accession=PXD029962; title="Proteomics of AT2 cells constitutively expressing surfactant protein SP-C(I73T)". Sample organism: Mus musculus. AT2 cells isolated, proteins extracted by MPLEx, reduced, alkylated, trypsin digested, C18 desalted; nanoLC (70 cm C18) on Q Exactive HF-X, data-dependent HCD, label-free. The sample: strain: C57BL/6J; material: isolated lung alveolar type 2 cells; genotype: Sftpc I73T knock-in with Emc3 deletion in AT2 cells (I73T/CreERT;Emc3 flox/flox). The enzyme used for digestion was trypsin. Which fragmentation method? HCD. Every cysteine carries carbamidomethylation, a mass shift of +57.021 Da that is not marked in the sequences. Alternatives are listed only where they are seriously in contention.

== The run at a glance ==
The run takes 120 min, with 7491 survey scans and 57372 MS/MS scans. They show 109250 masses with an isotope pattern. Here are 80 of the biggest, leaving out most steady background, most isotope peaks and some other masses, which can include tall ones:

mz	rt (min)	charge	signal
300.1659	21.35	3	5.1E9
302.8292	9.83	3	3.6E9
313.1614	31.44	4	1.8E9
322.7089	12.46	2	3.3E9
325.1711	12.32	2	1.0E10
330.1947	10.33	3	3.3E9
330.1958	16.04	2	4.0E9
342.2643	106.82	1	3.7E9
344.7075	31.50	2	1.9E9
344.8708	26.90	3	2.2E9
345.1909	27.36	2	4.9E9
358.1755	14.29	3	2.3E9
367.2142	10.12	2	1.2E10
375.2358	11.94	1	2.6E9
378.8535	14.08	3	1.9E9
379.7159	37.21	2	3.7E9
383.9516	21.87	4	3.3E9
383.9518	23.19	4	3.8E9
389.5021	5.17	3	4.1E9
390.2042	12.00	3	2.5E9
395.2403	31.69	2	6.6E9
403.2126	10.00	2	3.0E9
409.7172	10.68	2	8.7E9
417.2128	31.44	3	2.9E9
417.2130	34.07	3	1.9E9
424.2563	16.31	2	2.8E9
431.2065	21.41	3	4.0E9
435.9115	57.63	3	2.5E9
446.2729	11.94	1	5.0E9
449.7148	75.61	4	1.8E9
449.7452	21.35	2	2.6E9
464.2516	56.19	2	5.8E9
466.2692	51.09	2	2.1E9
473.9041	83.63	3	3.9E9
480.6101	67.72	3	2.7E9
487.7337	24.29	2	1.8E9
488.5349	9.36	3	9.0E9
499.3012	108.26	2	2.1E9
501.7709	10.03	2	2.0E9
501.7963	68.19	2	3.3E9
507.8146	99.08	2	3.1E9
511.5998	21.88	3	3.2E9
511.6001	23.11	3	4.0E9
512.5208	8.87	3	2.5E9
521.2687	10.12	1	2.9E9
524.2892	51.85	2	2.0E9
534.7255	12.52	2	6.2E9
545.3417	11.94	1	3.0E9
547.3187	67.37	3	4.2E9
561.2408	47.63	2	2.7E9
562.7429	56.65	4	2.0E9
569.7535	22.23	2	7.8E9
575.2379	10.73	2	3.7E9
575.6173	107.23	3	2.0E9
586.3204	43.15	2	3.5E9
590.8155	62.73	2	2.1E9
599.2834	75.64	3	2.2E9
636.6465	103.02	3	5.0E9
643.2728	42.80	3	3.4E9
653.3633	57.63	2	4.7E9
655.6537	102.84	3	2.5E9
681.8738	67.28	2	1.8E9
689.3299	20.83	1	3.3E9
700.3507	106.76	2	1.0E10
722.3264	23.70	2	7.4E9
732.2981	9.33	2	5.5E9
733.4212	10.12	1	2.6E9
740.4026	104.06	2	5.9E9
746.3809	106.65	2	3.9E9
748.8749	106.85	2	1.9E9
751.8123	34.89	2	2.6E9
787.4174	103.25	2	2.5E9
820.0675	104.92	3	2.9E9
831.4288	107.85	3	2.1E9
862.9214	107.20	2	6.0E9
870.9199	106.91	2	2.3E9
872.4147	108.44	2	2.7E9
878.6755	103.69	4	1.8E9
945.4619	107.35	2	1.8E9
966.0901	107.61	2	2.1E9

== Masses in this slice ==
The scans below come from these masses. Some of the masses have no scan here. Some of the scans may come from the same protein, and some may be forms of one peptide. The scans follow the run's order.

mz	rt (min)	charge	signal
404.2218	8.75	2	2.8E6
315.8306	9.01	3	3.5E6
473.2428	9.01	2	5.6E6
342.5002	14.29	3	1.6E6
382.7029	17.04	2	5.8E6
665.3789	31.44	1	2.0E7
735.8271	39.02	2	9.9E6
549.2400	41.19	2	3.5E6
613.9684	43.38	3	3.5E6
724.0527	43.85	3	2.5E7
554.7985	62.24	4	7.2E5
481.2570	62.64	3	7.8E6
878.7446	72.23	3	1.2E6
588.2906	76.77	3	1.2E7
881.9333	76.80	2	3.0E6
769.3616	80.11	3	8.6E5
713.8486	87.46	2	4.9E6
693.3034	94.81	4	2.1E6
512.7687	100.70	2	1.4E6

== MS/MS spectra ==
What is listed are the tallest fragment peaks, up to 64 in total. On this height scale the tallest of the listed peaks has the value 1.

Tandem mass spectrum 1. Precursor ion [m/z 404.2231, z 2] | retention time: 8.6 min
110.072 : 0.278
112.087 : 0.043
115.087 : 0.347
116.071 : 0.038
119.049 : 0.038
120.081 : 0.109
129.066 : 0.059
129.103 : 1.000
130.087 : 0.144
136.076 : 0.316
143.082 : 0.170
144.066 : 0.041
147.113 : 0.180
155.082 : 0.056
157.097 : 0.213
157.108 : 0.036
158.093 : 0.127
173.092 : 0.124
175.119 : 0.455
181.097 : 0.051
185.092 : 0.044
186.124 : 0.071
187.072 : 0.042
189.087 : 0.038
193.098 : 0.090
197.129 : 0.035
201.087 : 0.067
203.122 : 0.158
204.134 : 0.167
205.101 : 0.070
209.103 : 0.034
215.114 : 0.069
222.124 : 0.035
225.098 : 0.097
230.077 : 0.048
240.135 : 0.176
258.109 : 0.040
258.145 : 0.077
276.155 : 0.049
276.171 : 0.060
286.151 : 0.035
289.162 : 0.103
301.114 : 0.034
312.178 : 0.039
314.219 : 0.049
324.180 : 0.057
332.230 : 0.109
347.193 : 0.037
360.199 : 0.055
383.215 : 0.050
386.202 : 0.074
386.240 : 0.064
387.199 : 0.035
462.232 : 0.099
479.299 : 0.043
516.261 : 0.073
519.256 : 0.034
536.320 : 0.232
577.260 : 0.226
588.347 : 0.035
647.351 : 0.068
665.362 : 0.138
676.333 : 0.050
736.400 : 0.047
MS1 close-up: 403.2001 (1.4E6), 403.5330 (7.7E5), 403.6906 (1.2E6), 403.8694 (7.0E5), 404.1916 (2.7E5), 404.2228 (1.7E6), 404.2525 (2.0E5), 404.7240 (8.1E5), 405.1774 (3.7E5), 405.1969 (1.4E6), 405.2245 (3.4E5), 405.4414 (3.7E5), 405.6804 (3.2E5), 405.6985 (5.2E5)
Proposed sequence: AAEGFKGK
Confidence: 99%
Other candidates: none found
Protein: Protein disulfide-isomerase (P4hb, P09103)
Marked peaks: y1-H2O+ 129.103 | a2+ 115.087 | y5+ 536.320 | y1+ 147.113 | b2+ 143.082 | y2+ 204.134 | y1-NH3+ 130.087 | y6+ 665.362 | y3+ 332.230 | imm. F 120.081 | int EGFK 462.232 | y2-H2O+ 186.124 | y6-H2O+ 647.351 | y6-H2O++ 324.180 | y3-H2O+ 314.219 | y7+ 736.400 | y4+ 479.299 | int AEG 258.109

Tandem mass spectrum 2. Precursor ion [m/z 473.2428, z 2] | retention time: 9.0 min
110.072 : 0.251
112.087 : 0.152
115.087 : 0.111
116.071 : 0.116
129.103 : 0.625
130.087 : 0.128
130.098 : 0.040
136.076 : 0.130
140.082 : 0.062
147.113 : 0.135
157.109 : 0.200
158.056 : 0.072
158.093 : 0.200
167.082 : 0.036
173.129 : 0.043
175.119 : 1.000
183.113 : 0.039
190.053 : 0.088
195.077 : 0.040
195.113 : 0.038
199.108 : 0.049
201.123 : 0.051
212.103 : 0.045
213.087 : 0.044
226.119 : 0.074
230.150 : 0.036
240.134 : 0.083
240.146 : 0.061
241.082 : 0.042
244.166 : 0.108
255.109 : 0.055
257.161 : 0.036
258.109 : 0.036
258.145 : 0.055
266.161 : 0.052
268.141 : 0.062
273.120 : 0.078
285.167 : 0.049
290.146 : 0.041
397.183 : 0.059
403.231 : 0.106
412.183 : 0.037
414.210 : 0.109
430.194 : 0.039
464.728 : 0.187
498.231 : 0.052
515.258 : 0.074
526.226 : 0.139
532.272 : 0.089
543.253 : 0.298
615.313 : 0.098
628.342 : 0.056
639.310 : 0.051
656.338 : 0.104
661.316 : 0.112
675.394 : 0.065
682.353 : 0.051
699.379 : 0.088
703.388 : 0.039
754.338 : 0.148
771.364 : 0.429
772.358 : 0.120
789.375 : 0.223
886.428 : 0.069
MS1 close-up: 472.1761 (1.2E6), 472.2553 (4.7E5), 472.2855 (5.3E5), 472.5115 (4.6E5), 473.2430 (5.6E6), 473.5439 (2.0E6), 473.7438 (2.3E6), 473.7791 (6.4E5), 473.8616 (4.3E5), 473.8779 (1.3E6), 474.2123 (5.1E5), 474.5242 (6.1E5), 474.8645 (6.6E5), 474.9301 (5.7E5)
Proposed sequence: RQEELDR
Confidence: 99%
Other candidates: none found
Protein: Structural maintenance of chromosomes protein 3 (Smc3, Q9CW03)
Marked peaks: y1+ 175.119 | b6+ 771.364 | b4+ 543.253 | y6+ 789.375 | y1-H2O+ 157.109 | y1-NH3+ 158.093 | precursor-NH3++ 464.728 | imm. R-NH3 112.087 | b6-NH3+ 754.338 | b4-NH3+ 526.226 | y5+ 661.316 | b3+ 414.210 | y3+ 403.231 | b5+ 656.338 | y4+ 532.272 | y2-NH3+ 273.120 | a4+ 515.258 | b2-NH3+ 268.141 | b3-NH3+ 397.183 | a5+ 628.342 | b5-NH3+ 639.310 | b2+ 285.167 | y2+ 290.146 | int QE 258.109

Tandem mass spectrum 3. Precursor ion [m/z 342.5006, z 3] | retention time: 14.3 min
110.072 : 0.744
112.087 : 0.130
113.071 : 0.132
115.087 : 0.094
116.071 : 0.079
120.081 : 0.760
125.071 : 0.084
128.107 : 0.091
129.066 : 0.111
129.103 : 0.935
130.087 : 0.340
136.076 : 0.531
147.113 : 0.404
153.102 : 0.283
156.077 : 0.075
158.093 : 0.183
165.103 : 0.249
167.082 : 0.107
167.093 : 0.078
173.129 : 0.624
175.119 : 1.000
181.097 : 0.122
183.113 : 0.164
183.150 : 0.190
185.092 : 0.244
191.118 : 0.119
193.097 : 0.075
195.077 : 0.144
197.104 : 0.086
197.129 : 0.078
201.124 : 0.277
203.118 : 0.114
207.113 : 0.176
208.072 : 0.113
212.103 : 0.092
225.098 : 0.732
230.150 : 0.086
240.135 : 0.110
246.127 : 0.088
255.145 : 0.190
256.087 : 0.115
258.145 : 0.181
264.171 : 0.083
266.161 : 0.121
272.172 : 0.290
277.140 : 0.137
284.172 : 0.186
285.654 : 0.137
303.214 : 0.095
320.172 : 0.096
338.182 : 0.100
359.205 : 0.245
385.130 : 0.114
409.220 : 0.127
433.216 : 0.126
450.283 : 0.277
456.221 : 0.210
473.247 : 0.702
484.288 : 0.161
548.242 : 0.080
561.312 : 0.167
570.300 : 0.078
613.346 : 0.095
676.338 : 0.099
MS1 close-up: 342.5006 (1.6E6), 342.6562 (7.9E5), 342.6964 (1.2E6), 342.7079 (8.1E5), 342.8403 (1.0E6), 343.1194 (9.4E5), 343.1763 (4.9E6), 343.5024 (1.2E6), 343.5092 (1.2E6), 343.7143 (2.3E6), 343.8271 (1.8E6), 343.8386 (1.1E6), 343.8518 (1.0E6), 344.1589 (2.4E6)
Proposed sequence: no confident match

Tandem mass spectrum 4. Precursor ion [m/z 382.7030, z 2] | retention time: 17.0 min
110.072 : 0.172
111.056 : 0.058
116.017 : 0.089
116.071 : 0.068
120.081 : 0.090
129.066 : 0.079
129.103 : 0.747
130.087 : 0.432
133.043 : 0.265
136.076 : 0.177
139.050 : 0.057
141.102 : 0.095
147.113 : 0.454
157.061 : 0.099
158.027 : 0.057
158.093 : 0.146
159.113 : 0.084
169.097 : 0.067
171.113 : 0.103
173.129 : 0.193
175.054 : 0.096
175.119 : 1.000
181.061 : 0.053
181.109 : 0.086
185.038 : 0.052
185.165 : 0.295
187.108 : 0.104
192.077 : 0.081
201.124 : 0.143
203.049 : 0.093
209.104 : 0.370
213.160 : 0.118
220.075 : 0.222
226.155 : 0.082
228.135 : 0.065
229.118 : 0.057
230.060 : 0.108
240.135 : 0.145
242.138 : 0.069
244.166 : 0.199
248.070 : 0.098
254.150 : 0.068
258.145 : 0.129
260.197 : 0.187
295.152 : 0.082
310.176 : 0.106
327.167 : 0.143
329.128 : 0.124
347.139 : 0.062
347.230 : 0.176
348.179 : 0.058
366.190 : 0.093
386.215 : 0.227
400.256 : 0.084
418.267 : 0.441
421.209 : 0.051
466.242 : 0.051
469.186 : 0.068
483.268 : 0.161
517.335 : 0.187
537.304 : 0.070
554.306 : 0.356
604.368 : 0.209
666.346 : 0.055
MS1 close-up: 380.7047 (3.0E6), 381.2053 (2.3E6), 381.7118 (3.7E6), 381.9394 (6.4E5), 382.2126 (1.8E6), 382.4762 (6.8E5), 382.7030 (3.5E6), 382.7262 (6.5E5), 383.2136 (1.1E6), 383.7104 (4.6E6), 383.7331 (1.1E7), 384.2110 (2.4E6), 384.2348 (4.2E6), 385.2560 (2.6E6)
Proposed sequence: CSVASIK
Confidence: 99%
Other candidates: none found
Protein: Eukaryotic translation initiation factor 2 subunit 2 (Eif2s2, Q99L45)
Marked peaks: y1-H2O+ 129.103 | y1+ 147.113 | y4+ 418.267 | y1-NH3+ 130.087 | a1+ 133.043 | a2+ 220.075 | y6+ 604.368 | y5+ 517.335 | y2+ 260.197 | y3+ 347.230 | int SVA-H2O 240.135 | y4-NH3++ 201.124 | int SVA 258.145 | b3-H2O+ 329.128 | b2-H2O+ 230.060 | b2+ 248.070 | y4-H2O+ 400.256 | b3+ 347.139

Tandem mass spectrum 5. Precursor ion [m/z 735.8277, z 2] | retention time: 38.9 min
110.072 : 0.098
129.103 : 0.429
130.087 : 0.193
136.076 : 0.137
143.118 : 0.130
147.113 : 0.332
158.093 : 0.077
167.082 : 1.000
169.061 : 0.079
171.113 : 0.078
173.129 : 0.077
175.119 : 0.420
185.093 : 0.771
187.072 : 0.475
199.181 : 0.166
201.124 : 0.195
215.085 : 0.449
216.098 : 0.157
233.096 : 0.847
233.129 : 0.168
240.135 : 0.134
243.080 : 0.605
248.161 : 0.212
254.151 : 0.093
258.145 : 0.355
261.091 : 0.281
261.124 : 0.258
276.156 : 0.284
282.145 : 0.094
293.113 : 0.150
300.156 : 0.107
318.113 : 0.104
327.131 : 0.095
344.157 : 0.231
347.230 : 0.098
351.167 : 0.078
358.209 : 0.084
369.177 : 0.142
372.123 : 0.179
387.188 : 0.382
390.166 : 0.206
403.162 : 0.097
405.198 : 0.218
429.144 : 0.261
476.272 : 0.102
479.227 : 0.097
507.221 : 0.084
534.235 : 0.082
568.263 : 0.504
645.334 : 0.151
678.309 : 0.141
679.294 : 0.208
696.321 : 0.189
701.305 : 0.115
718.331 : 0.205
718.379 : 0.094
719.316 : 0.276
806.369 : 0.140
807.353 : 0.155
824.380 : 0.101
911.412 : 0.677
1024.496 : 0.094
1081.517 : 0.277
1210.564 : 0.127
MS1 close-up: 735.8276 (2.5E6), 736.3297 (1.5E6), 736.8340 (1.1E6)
Proposed sequence: EMEGLSQQYEEK
Confidence: 99%
Other candidates: none found
Protein: Myosin-11 (Myh11, O08638)
Marked peaks: a2+ 233.096 | y7+ 911.412 | b2-H2O+ 243.080 | y4+ 568.263 | int EG 187.072 | y1-H2O+ 129.103 | y3-H2O+ 387.188 | y2-H2O+ 258.145 | y1+ 147.113 | y2+ 276.156 | b2+ 261.091 | y9+ 1081.517 | b4-H2O+ 429.144 | int SQQ 344.157 | y3+ 405.198 | y5-NH3+ 679.294 | int LS 201.124 | y1-NH3+ 130.087 | y5+ 696.321 | b3-H2O+ 372.123 | int SQ 216.098 | y6-NH3+ 807.353 | int YE 293.113 | y5-H2O+ 678.309 | y6-H2O+ 806.369 | imm. Y 136.076 | int GL-CO 143.118 | y10+ 1210.564 | int EGL 300.156 | int MEG 318.113 | y6+ 824.380 | y8+ 1024.496 | int EGL-H2O 282.145 | int SQQY 507.221 | int EG-H2O 169.061 | int GL 171.113 | int LS-CO 173.129

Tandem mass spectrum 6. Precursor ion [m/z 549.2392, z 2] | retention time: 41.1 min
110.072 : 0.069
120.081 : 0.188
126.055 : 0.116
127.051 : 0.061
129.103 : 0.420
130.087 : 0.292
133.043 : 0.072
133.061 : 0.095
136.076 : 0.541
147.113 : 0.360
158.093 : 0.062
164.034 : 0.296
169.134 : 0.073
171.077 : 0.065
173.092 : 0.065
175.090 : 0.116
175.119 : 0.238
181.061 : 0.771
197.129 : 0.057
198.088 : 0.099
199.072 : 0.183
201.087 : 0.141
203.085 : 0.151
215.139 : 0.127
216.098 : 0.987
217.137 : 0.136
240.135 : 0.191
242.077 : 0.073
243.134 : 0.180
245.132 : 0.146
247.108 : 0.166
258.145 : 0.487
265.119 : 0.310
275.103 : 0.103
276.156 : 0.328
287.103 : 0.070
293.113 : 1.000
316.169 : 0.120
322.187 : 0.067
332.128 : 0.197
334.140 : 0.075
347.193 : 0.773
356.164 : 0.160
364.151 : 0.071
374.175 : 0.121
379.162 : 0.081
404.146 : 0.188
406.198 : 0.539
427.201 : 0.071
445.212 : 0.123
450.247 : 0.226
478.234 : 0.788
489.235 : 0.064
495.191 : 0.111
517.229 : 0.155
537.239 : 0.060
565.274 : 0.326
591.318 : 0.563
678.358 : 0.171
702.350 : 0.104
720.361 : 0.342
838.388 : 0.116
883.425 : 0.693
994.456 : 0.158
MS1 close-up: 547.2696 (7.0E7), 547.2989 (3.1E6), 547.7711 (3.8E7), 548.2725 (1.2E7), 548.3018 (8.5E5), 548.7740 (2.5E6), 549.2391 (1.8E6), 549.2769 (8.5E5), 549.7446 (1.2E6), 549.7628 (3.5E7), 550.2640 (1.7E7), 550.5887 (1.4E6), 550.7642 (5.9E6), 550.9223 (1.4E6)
Proposed sequence: GSDCIDQFR
Confidence: 90%
Other candidates: none found
Protein: Mitochondrial intermembrane space import and assembly protein 40 (Chchd4, Q8VEA4)
Marked peaks: y4+ 565.274 | y1+ 175.119 | y3+ 450.247 | imm. F 120.081 | y5+ 678.358 | y6+ 838.388 | b3-H2O+ 242.077 | imm. C(cam) 133.043 | y2+ 322.187 | y1-NH3+ 158.093 | b2-H2O+ 127.051
Likely also present: SQYEIMAEK (2+, m/z 549.76): y1+ 147.113 | b2+ 216.098 | y2+ 276.156 | y3+ 347.193 | b3+ 379.162 | y4+ 478.234 | y5+ 591.318 | y6+ 720.361 | y7+ 883.425

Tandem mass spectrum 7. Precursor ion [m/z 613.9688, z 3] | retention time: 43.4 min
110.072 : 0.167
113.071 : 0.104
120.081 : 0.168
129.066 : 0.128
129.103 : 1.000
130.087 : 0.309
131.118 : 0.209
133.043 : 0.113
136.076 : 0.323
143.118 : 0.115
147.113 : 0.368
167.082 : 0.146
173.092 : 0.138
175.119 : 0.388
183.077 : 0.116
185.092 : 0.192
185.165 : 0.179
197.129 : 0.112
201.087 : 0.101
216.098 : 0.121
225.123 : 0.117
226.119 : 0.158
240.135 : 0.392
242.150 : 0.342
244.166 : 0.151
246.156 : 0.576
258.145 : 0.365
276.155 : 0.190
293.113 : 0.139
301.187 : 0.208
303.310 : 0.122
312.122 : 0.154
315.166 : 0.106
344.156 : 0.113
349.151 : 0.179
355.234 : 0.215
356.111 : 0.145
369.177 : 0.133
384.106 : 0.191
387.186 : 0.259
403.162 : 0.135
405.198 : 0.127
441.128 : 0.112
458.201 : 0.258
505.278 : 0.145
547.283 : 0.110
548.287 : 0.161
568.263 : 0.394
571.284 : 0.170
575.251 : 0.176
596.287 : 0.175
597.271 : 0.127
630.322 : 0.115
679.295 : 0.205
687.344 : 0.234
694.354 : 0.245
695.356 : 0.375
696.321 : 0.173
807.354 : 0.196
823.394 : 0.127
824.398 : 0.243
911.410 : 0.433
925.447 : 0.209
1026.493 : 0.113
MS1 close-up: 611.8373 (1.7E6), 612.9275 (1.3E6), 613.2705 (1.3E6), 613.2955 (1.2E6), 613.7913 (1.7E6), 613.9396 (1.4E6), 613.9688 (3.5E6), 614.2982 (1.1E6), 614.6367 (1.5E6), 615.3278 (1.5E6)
Relative to scan 5, the neutral mass is about 369.24 Da heavier. Shared peaks include scan 5's y1+, y2+, y3+, y4+, y5+ and y7+. Shifted by that mass: that scan's b2+ to 630.322 (b5+ here).
Proposed sequence: LQKEMEGLSQQYEEK
Confidence: 99%
Other candidates: none found
Protein: Myosin-11 (Myh11, O08638)
Marked peaks: y1-H2O+ 129.103 | y7+ 911.410 | y4+ 568.263 | y1+ 147.113 | y2-H2O+ 258.145 | b2+ 242.150 | imm. Y 136.076 | y1-NH3+ 130.087 | y3-H2O+ 387.186 | y5-NH3+ 679.295 | y6-NH3+ 807.354 | y2+ 276.155 | y5+ 696.321 | y10-NH3++ 597.271 | y3+ 405.198 | b2-NH3+ 225.123 | b5+ 630.322 | int SQQ 344.156

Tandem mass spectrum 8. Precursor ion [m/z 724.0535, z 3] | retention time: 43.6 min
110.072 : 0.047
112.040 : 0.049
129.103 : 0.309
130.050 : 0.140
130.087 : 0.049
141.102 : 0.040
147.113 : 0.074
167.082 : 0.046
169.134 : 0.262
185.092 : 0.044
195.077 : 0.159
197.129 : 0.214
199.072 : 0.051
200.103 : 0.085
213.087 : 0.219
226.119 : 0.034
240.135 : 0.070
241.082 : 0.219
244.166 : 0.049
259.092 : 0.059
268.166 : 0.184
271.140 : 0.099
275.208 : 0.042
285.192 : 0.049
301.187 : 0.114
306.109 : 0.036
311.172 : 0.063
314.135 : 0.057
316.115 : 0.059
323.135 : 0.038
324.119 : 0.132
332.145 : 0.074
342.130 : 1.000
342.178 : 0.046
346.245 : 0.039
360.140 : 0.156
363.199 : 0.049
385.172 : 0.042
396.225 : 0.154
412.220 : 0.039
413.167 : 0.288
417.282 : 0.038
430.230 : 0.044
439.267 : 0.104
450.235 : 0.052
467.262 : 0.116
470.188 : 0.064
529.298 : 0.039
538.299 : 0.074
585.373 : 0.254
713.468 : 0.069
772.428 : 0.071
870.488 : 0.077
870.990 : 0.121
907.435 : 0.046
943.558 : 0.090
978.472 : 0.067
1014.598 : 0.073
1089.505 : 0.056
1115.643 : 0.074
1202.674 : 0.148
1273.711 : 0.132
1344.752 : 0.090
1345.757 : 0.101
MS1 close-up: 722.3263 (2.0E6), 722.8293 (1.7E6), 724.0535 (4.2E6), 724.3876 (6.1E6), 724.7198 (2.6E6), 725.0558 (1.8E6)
Proposed sequence: (ac)-SETAPVAQAASTATEKPAAAKK
Confidence: 99%
Other candidates: none found
Protein: Histone H1.1 (H1-1, P43275)
Marked peaks: b3-H2O+ 342.130 | y1-H2O+ 129.103 | b4-H2O+ 413.167 | int PV-CO 169.134 | y6+ 585.373 | b2-H2O+ 241.082 | int PV 197.129 | int APV 268.166 | b3+ 360.140 | int PVAQ 396.225 | y12+ 1202.674 | b1+ 130.050 | y13+ 1273.711 | y18++ isotope 870.990 | int PVAQA 467.262 | int PAAAK 439.267 | y14+ isotope 1345.757 | int AQA 271.140 | y14+ 1344.752 | y9+ 943.558 | int AQ 200.103 | y18++ 870.488 | y11+ 1115.643 | y1+ 147.113 | a3+ 332.145 | int PVAQAA 538.299 | y10+ 1014.598 | y16++ 772.428 | int PAA 240.135 | y7+ 713.468 | int PAAA 311.172 | b2+ 259.092 | y1-NH3+ 130.087 | int AQAA 342.178 | int ATEK 430.230 | y2+ 275.208 | y3+ 346.245 | y4+ 417.282

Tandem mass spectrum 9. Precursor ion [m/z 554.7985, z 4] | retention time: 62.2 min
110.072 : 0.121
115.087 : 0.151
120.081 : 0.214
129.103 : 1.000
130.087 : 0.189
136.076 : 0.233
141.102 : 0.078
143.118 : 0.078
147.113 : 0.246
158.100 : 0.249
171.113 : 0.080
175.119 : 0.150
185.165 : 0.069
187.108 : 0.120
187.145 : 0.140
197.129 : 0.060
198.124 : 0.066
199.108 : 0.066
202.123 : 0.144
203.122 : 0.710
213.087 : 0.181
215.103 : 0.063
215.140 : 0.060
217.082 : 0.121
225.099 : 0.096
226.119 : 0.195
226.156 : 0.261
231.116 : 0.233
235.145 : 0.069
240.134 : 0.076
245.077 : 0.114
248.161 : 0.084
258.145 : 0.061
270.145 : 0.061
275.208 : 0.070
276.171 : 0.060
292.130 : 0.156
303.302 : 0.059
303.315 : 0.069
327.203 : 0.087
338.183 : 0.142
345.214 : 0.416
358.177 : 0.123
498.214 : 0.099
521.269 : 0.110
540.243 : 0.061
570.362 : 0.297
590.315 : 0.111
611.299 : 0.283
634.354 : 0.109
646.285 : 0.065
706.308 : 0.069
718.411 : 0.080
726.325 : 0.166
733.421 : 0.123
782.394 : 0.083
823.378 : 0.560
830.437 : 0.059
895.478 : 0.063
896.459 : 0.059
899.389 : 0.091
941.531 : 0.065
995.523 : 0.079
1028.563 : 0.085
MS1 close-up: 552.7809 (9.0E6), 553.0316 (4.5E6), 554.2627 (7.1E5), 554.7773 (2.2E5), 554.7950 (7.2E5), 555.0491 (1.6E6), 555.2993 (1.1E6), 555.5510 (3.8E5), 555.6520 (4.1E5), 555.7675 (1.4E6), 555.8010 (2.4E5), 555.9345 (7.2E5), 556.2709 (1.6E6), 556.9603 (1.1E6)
Proposed sequence: MVAPQYQELKSEEIPKPTK
Confidence: 90%
Other candidates: none found
Protein: Pirin (Pir, Q9D711)
Marked peaks: y1-H2O+ 129.103 | a2+ 203.122 | y3+ 345.214 | y5+ 570.362 | y1+ 147.113 | b2+ 231.116 | imm. Y 136.076 | y1-NH3+ 130.087 | y3-H2O+ 327.203 | y9+ 1028.563 | y2+ 248.161 | y8+ 941.531 | int PQYQE 646.285

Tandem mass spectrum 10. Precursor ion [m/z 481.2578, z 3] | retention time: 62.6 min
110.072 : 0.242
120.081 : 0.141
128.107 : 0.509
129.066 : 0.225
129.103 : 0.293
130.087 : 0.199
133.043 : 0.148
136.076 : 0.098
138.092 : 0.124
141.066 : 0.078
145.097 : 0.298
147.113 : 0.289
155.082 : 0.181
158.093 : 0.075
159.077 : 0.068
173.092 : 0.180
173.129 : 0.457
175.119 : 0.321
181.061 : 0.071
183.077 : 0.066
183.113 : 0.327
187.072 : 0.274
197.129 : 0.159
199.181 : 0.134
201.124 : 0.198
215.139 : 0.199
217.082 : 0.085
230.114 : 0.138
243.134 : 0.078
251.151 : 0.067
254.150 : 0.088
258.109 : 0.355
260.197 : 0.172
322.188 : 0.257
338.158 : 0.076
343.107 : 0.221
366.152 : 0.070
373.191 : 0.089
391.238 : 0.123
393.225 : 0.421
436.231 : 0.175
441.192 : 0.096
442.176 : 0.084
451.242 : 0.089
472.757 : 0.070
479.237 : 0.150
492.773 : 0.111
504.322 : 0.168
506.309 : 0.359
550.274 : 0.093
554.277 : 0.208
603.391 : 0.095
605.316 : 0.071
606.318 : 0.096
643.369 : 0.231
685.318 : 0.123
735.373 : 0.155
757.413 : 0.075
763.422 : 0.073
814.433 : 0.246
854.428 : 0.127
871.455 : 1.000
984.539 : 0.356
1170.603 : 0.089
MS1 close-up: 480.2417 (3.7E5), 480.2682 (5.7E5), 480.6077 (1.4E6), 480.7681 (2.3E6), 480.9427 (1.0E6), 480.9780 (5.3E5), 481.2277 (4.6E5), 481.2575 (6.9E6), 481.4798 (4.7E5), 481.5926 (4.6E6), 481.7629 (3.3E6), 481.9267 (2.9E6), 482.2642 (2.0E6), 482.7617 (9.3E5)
Proposed sequence: VTAGELGGNHLAFR
Confidence: 99%
Other candidates: none found
Protein: 3-oxoacyl-[acyl-carrier-protein] reductase (Cbr4, Q91VT4)
Marked peaks: y8+ 871.455 | a2+ 173.129 | y3+ 393.225 | y4+ 506.309 | y9+ 984.539 | int AGE 258.109 | b2-H2O+ 183.113 | y1+ 175.119 | int TA-CO 145.097 | int GE 187.072 | y2+ 322.188 | y7+ 814.433 | imm. H 110.072 | y5+ 643.369 | int AG 129.066 | int EL-CO 215.139 | b2+ 201.124 | int TA-H2O 155.082 | int TA 173.092 | y8++ 436.231 | imm. F 120.081 | int TAG 230.114 | y8-NH3+ 854.428 | y9++ 492.773 | y11+ 1170.603 | b3-H2O+ 254.150 | int EL 243.134 | y6+ 757.413 | y1-NH3+ 158.093 | int GGNH 366.152 | int GE-CO 159.077 | int HL 251.151

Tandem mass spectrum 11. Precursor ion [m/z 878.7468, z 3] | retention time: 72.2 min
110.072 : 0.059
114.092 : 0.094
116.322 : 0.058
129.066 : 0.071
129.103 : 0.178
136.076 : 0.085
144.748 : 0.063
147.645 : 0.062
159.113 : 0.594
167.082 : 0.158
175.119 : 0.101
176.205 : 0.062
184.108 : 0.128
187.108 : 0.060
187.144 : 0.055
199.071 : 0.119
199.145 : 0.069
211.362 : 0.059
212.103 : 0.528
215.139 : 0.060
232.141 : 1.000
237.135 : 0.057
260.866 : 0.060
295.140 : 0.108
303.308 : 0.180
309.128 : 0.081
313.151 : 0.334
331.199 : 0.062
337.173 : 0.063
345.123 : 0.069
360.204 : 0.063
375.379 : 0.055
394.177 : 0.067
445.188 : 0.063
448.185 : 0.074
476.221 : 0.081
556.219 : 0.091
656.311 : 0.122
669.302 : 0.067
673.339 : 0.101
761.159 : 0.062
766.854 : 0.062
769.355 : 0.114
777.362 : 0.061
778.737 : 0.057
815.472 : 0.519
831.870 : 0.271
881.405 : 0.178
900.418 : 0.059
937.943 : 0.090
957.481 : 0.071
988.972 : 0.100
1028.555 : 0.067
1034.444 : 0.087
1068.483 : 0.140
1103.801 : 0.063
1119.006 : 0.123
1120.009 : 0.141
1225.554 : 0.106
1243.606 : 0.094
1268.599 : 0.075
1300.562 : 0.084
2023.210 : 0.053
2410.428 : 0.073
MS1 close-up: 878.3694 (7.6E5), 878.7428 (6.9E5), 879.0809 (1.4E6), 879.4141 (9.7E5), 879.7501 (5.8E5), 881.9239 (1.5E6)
Proposed sequence: SVPNTCTLVMCSPTENGLP(ox)GRDGR
Confidence: 35%
Other candidates: none found
Protein: Pulmonary surfactant-associated protein D (Sftpd, P50404), if the peptide is right
Marked peaks: y2+ 232.141 | a2+ 159.113 | int PNT 313.151 | y15++ 831.870 | y16++ 881.405 | y19++ 1068.483 | y20++ 1119.006 | y6-NH3+ 656.311 | int PNT-H2O 295.140 | y6+ 673.339 | y1+ 175.119 | y17++ 937.943 | int TCTL 476.221 | y9+ 957.481 | int CSP 345.123 | y6++ 337.173 | b2+ 187.108

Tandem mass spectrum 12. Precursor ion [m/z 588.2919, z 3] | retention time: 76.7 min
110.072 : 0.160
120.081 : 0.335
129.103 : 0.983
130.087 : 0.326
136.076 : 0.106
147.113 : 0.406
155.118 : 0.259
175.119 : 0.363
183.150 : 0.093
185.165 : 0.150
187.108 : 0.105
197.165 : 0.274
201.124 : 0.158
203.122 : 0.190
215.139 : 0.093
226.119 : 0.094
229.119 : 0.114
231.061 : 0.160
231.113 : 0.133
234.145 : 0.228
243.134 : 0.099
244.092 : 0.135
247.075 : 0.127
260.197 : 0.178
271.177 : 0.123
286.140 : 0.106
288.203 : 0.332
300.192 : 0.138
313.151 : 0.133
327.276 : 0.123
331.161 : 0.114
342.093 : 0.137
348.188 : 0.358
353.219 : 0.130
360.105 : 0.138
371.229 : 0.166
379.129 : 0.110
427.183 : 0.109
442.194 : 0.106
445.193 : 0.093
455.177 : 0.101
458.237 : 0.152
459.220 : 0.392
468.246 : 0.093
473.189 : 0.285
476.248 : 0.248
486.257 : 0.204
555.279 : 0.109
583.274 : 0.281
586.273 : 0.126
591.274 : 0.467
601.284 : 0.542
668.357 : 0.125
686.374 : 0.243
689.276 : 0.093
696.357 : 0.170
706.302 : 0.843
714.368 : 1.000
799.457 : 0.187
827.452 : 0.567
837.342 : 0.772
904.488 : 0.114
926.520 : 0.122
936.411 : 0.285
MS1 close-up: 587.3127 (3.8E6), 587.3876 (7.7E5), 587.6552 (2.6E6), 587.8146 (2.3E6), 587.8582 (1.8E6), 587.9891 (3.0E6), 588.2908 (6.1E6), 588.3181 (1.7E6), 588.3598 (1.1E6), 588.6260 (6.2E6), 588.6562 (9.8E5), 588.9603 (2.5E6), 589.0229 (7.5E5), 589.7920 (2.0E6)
Proposed sequence: KLEDDILVMDDQNSK
Confidence: 99%
Other candidates: none found
Protein: Myosin-11 (Myh11, O08638)
Marked peaks: b6+ 714.368 | y1-H2O+ 129.103 | y6+ 706.302 | y7+ 837.342 | b7+ 827.452 | b5+ 601.284 | y5+ 591.274 | y1+ 147.113 | y4-NH3+ 459.220 | y3+ 348.188 | y1-NH3+ 130.087 | y8+ 936.411 | int LEDD 473.189 | b5-H2O+ 583.274 | y4+ 476.248 | a6+ 686.374 | y2+ 234.145 | b4+ 486.257 | a7+ 799.457 | b6-H2O+ 696.357 | b3+ 371.229 | int DD 231.061 | int DI-CO 201.124 | y4-H2O+ 458.237 | int EDD 360.105 | int EDD-H2O 342.093 | int DQ 244.092 | b3-H2O+ 353.219 | int MD 247.075 | b8+ 926.520 | y3-NH3+ 331.161 | int DI 229.119 | int LE 243.134 | int LE-CO 215.139 | y6-NH3+ 689.276 | b4-H2O+ 468.246

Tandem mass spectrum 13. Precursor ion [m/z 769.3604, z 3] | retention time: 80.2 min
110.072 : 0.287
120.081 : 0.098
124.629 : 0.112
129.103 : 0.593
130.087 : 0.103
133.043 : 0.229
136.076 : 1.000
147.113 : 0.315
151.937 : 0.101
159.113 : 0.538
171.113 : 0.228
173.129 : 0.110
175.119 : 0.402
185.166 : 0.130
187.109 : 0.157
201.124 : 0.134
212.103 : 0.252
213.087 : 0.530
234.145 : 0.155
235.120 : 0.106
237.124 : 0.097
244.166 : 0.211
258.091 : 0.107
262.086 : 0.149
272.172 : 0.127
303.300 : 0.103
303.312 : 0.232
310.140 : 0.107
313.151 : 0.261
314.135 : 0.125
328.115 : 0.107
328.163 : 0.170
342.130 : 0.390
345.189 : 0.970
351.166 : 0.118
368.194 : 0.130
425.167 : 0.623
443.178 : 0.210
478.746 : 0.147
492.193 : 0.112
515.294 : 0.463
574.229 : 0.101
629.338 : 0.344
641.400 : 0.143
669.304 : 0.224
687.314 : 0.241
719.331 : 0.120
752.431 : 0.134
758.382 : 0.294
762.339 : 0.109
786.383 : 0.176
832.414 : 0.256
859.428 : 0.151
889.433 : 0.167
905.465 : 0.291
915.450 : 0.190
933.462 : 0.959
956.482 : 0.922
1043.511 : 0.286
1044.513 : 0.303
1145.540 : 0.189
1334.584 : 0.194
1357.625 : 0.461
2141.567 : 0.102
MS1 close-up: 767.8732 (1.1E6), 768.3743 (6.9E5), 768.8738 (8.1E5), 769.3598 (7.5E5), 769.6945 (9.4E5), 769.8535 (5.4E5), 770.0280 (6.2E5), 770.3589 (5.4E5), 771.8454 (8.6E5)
Proposed sequence: SVPNTCTLVMCSPTENGLP(ox)GR
Confidence: 75%
Other candidates: none found
Protein: Pulmonary surfactant-associated protein D (Sftpd, P50404), if the peptide is right
Marked peaks: y3+ 345.189 | y9+ 956.482 | a2+ 159.113 | y5+ 515.294 | y1+ 175.119 | y6+ 629.338 | y10+ isotope 1044.513 | y7+ 758.382 | y10+ 1043.511 | int PNT 313.151 | int PNTCTL 687.314 | imm. C(cam) 133.043 | y12+ 1334.584 | y3-NH3+ 328.163 | b2+ 187.109 | y8+ 859.428 | y9++ 478.746 | int PNTCT 574.229

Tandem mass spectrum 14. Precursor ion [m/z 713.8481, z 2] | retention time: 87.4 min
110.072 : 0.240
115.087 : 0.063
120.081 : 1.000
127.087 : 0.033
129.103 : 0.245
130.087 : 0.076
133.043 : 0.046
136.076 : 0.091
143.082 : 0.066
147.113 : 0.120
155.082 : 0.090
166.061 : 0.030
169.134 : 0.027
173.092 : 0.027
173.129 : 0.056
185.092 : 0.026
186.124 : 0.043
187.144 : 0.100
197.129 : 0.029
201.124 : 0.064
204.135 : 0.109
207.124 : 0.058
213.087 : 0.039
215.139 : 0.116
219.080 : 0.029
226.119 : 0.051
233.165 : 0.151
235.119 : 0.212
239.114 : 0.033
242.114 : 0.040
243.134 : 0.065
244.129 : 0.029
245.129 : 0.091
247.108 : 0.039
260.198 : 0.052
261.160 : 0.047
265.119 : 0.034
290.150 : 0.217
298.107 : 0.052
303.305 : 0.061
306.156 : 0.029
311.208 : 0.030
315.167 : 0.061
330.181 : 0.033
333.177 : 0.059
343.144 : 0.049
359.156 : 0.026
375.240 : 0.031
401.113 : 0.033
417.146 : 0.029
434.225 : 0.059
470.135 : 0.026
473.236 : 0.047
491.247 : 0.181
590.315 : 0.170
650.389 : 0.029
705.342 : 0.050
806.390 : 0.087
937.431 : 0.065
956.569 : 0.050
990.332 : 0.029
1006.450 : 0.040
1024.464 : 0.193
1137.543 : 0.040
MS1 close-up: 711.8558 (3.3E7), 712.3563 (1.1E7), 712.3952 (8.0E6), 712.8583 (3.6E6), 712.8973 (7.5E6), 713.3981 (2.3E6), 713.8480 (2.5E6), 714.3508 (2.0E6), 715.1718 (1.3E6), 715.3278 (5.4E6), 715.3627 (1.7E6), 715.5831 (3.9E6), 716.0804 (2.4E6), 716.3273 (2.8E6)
Proposed sequence: AAFLSMTDVGTEGK
Confidence: 99%
Other candidates: none found
Protein: Pulmonary surfactant-associated protein D (Sftpd, P50404)
Marked peaks: imm. F 120.081 | y1-H2O+ 129.103 | b3+ 290.150 | y10+ 1024.464 | y5+ 491.247 | y6+ 590.315 | int FL-CO 233.165 | y1+ 147.113 | y2+ 204.135 | y8+ 806.390 | y1-NH3+ 130.087 | b2+ 143.082 | y9+ 937.431 | int LS 201.124 | a2+ 115.087 | y3-H2O+ 315.167 | y3+ 333.177 | y4+ 434.225 | int LS-CO 173.129 | y7+ 705.342 | int FL 261.160 | y5-H2O+ 473.236 | y2-H2O+ 186.124 | y11+ 1137.543 | y10-H2O+ 1006.450 | int SM 219.080

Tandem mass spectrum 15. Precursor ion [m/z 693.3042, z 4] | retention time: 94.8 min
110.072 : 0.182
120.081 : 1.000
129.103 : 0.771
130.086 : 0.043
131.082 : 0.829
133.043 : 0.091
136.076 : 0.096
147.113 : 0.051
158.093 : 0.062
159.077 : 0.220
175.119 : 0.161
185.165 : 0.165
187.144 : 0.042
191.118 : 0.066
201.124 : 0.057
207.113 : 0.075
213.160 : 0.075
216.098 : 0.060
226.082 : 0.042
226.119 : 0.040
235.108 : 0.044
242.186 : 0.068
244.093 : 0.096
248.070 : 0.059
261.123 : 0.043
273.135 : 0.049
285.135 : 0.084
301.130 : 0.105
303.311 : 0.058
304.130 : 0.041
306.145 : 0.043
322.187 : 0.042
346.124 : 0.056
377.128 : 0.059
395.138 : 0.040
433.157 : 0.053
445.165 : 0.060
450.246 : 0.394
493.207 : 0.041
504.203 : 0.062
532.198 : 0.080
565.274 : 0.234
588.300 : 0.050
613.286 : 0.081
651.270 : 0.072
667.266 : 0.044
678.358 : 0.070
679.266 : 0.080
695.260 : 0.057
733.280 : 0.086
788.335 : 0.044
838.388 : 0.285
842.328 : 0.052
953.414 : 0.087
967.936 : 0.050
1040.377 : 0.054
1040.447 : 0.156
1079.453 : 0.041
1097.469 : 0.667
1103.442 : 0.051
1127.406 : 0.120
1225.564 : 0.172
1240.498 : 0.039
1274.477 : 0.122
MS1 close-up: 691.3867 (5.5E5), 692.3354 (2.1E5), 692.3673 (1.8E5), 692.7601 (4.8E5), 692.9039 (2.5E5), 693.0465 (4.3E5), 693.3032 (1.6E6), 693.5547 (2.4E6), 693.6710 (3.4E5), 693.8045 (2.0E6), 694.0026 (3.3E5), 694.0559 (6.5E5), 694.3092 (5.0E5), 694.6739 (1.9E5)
Against scan 6, this peptide measures about 1672.72 Da heavier. The peaks in common include that scan's y1+, y2+, y3+, y4+, y5+ and y6+.
Proposed sequence: SAFSCFHYSTEDIKGSDCIDQFR
Confidence: 99%
Other candidates: none found
Protein: Mitochondrial intermembrane space import and assembly protein 40 (Chchd4, Q8VEA4)
Marked peaks: imm. F 120.081 | a2+ 131.082 | y9+ 1097.469 | y3+ 450.246 | y6+ 838.388 | y4+ 565.274 | b2+ 159.077 | imm. H 110.072 | y10+ 1225.564 | y1+ 175.119 | y8+ 1040.447 | int HY 301.130 | int DQ 244.093 | imm. Y 136.076 | imm. C(cam) 133.043 | y7+ 953.414 | int FH 285.135 | y10++ 613.286 | int SCFH 532.198 | int FS-CO 207.113 | y5+ 678.358 | int IK 242.186 | y1-NH3+ 158.093 | int DQ-CO 216.098 | int CFH 445.165 | int SC 248.070 | int FSC-H2O 377.128 | int TED 346.124 | int STED 433.157 | int HY-CO 273.135 | int FS 235.108 | b3+ 306.145 | y2+ 322.187 | y9-H2O+ 1079.453 | int FSC 395.138

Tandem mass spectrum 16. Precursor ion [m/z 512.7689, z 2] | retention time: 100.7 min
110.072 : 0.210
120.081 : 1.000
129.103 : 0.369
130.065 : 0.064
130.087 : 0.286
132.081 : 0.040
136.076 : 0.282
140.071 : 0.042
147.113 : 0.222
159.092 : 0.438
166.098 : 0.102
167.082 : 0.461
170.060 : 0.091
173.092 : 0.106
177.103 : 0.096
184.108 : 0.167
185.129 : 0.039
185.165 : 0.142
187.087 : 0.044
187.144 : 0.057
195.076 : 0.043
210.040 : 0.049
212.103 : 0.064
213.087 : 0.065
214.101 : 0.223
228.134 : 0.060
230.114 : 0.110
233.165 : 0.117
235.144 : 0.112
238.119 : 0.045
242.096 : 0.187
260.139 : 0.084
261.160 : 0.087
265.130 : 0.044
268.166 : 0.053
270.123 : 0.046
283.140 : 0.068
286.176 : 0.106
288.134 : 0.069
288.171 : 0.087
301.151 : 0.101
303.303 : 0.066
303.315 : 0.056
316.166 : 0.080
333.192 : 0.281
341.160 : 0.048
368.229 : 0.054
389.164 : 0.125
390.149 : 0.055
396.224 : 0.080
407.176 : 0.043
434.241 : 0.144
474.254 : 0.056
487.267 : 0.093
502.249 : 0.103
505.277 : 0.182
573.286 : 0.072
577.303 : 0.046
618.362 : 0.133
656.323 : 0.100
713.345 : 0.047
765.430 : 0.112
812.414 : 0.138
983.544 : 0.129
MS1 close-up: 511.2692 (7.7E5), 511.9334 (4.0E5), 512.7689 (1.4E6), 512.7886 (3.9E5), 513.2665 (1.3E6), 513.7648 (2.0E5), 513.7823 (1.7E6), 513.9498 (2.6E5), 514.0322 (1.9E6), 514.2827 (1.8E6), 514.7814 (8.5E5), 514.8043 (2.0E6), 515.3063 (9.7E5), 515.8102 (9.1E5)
Proposed sequence: QMFLATWK
Confidence: 99%
Other candidates: none found
Protein: AP-1 complex subunit beta-1 (Ap1b1, O35643)
Marked peaks: imm. F 120.081 | imm. W 159.092 | y1-H2O+ 129.103 | y1-NH3+ 130.087 | y2+ 333.192 | y1+ 147.113 | b2-H2O+ 242.096 | y4+ 505.277 | y3+ 434.241 | y5+ 618.362 | b3-H2O+ 389.164 | int FL-CO 233.165 | y6+ 765.430 | int AT 173.092 | int LAT 286.176 | b4-H2O+ 502.249 | y4-H2O+ 487.267 | int FL 261.160 | int TW-CO 260.139 | y2-NH3+ 316.166 | b5-H2O+ 573.286 | int TW 288.134 | b3-NH3+ 390.149 | int LAT-H2O 268.166 | int TW-H2O 270.123 | b3+ 407.176 | int LA 185.129

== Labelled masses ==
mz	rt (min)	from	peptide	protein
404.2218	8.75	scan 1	AAEGFKGK	P4hb
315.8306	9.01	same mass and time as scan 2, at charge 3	RQEELDR	Smc3
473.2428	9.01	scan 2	RQEELDR	Smc3
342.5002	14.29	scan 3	unknown	-
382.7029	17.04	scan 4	CSVASIK	Eif2s2
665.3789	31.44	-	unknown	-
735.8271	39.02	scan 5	EMEGLSQQYEEK	Myh11
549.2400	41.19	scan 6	GSDCIDQFR	Chchd4
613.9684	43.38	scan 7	LQKEMEGLSQQYEEK	Myh11
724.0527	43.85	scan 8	(ac)-SETAPVAQAASTATEKPAAAKK	H1-1
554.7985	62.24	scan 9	MVAPQYQELKSEEIPKPTK	Pir
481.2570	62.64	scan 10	VTAGELGGNHLAFR	Cbr4
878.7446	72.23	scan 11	SVPNTCTLVMCSPTENGLP(ox)GRDGR (only a guess)	Sftpd, if the peptide is right
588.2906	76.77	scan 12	KLEDDILVMDDQNSK	Myh11
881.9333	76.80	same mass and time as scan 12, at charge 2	KLEDDILVMDDQNSK	Myh11
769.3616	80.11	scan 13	SVPNTCTLVMCSPTENGLP(ox)GR (uncertain)	Sftpd, if the peptide is right
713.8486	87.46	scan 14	AAFLSMTDVGTEGK	Sftpd
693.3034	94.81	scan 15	SAFSCFHYSTEDIKGSDCIDQFR	Chchd4
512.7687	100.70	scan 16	QMFLATWK	Ap1b1

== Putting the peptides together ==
- Scans 5, 7 and 12: 3 peptides of Myosin-11 (Myh11, O08638). These scans cover residues 982-996 and 1397-1411 of its 1972 residues.
- Scans 6 and 15: 2 peptides of Mitochondrial intermembrane space import and assembly protein 40 (Chchd4, Q8VEA4). These scans cover residues 70-92 of its 139 residues.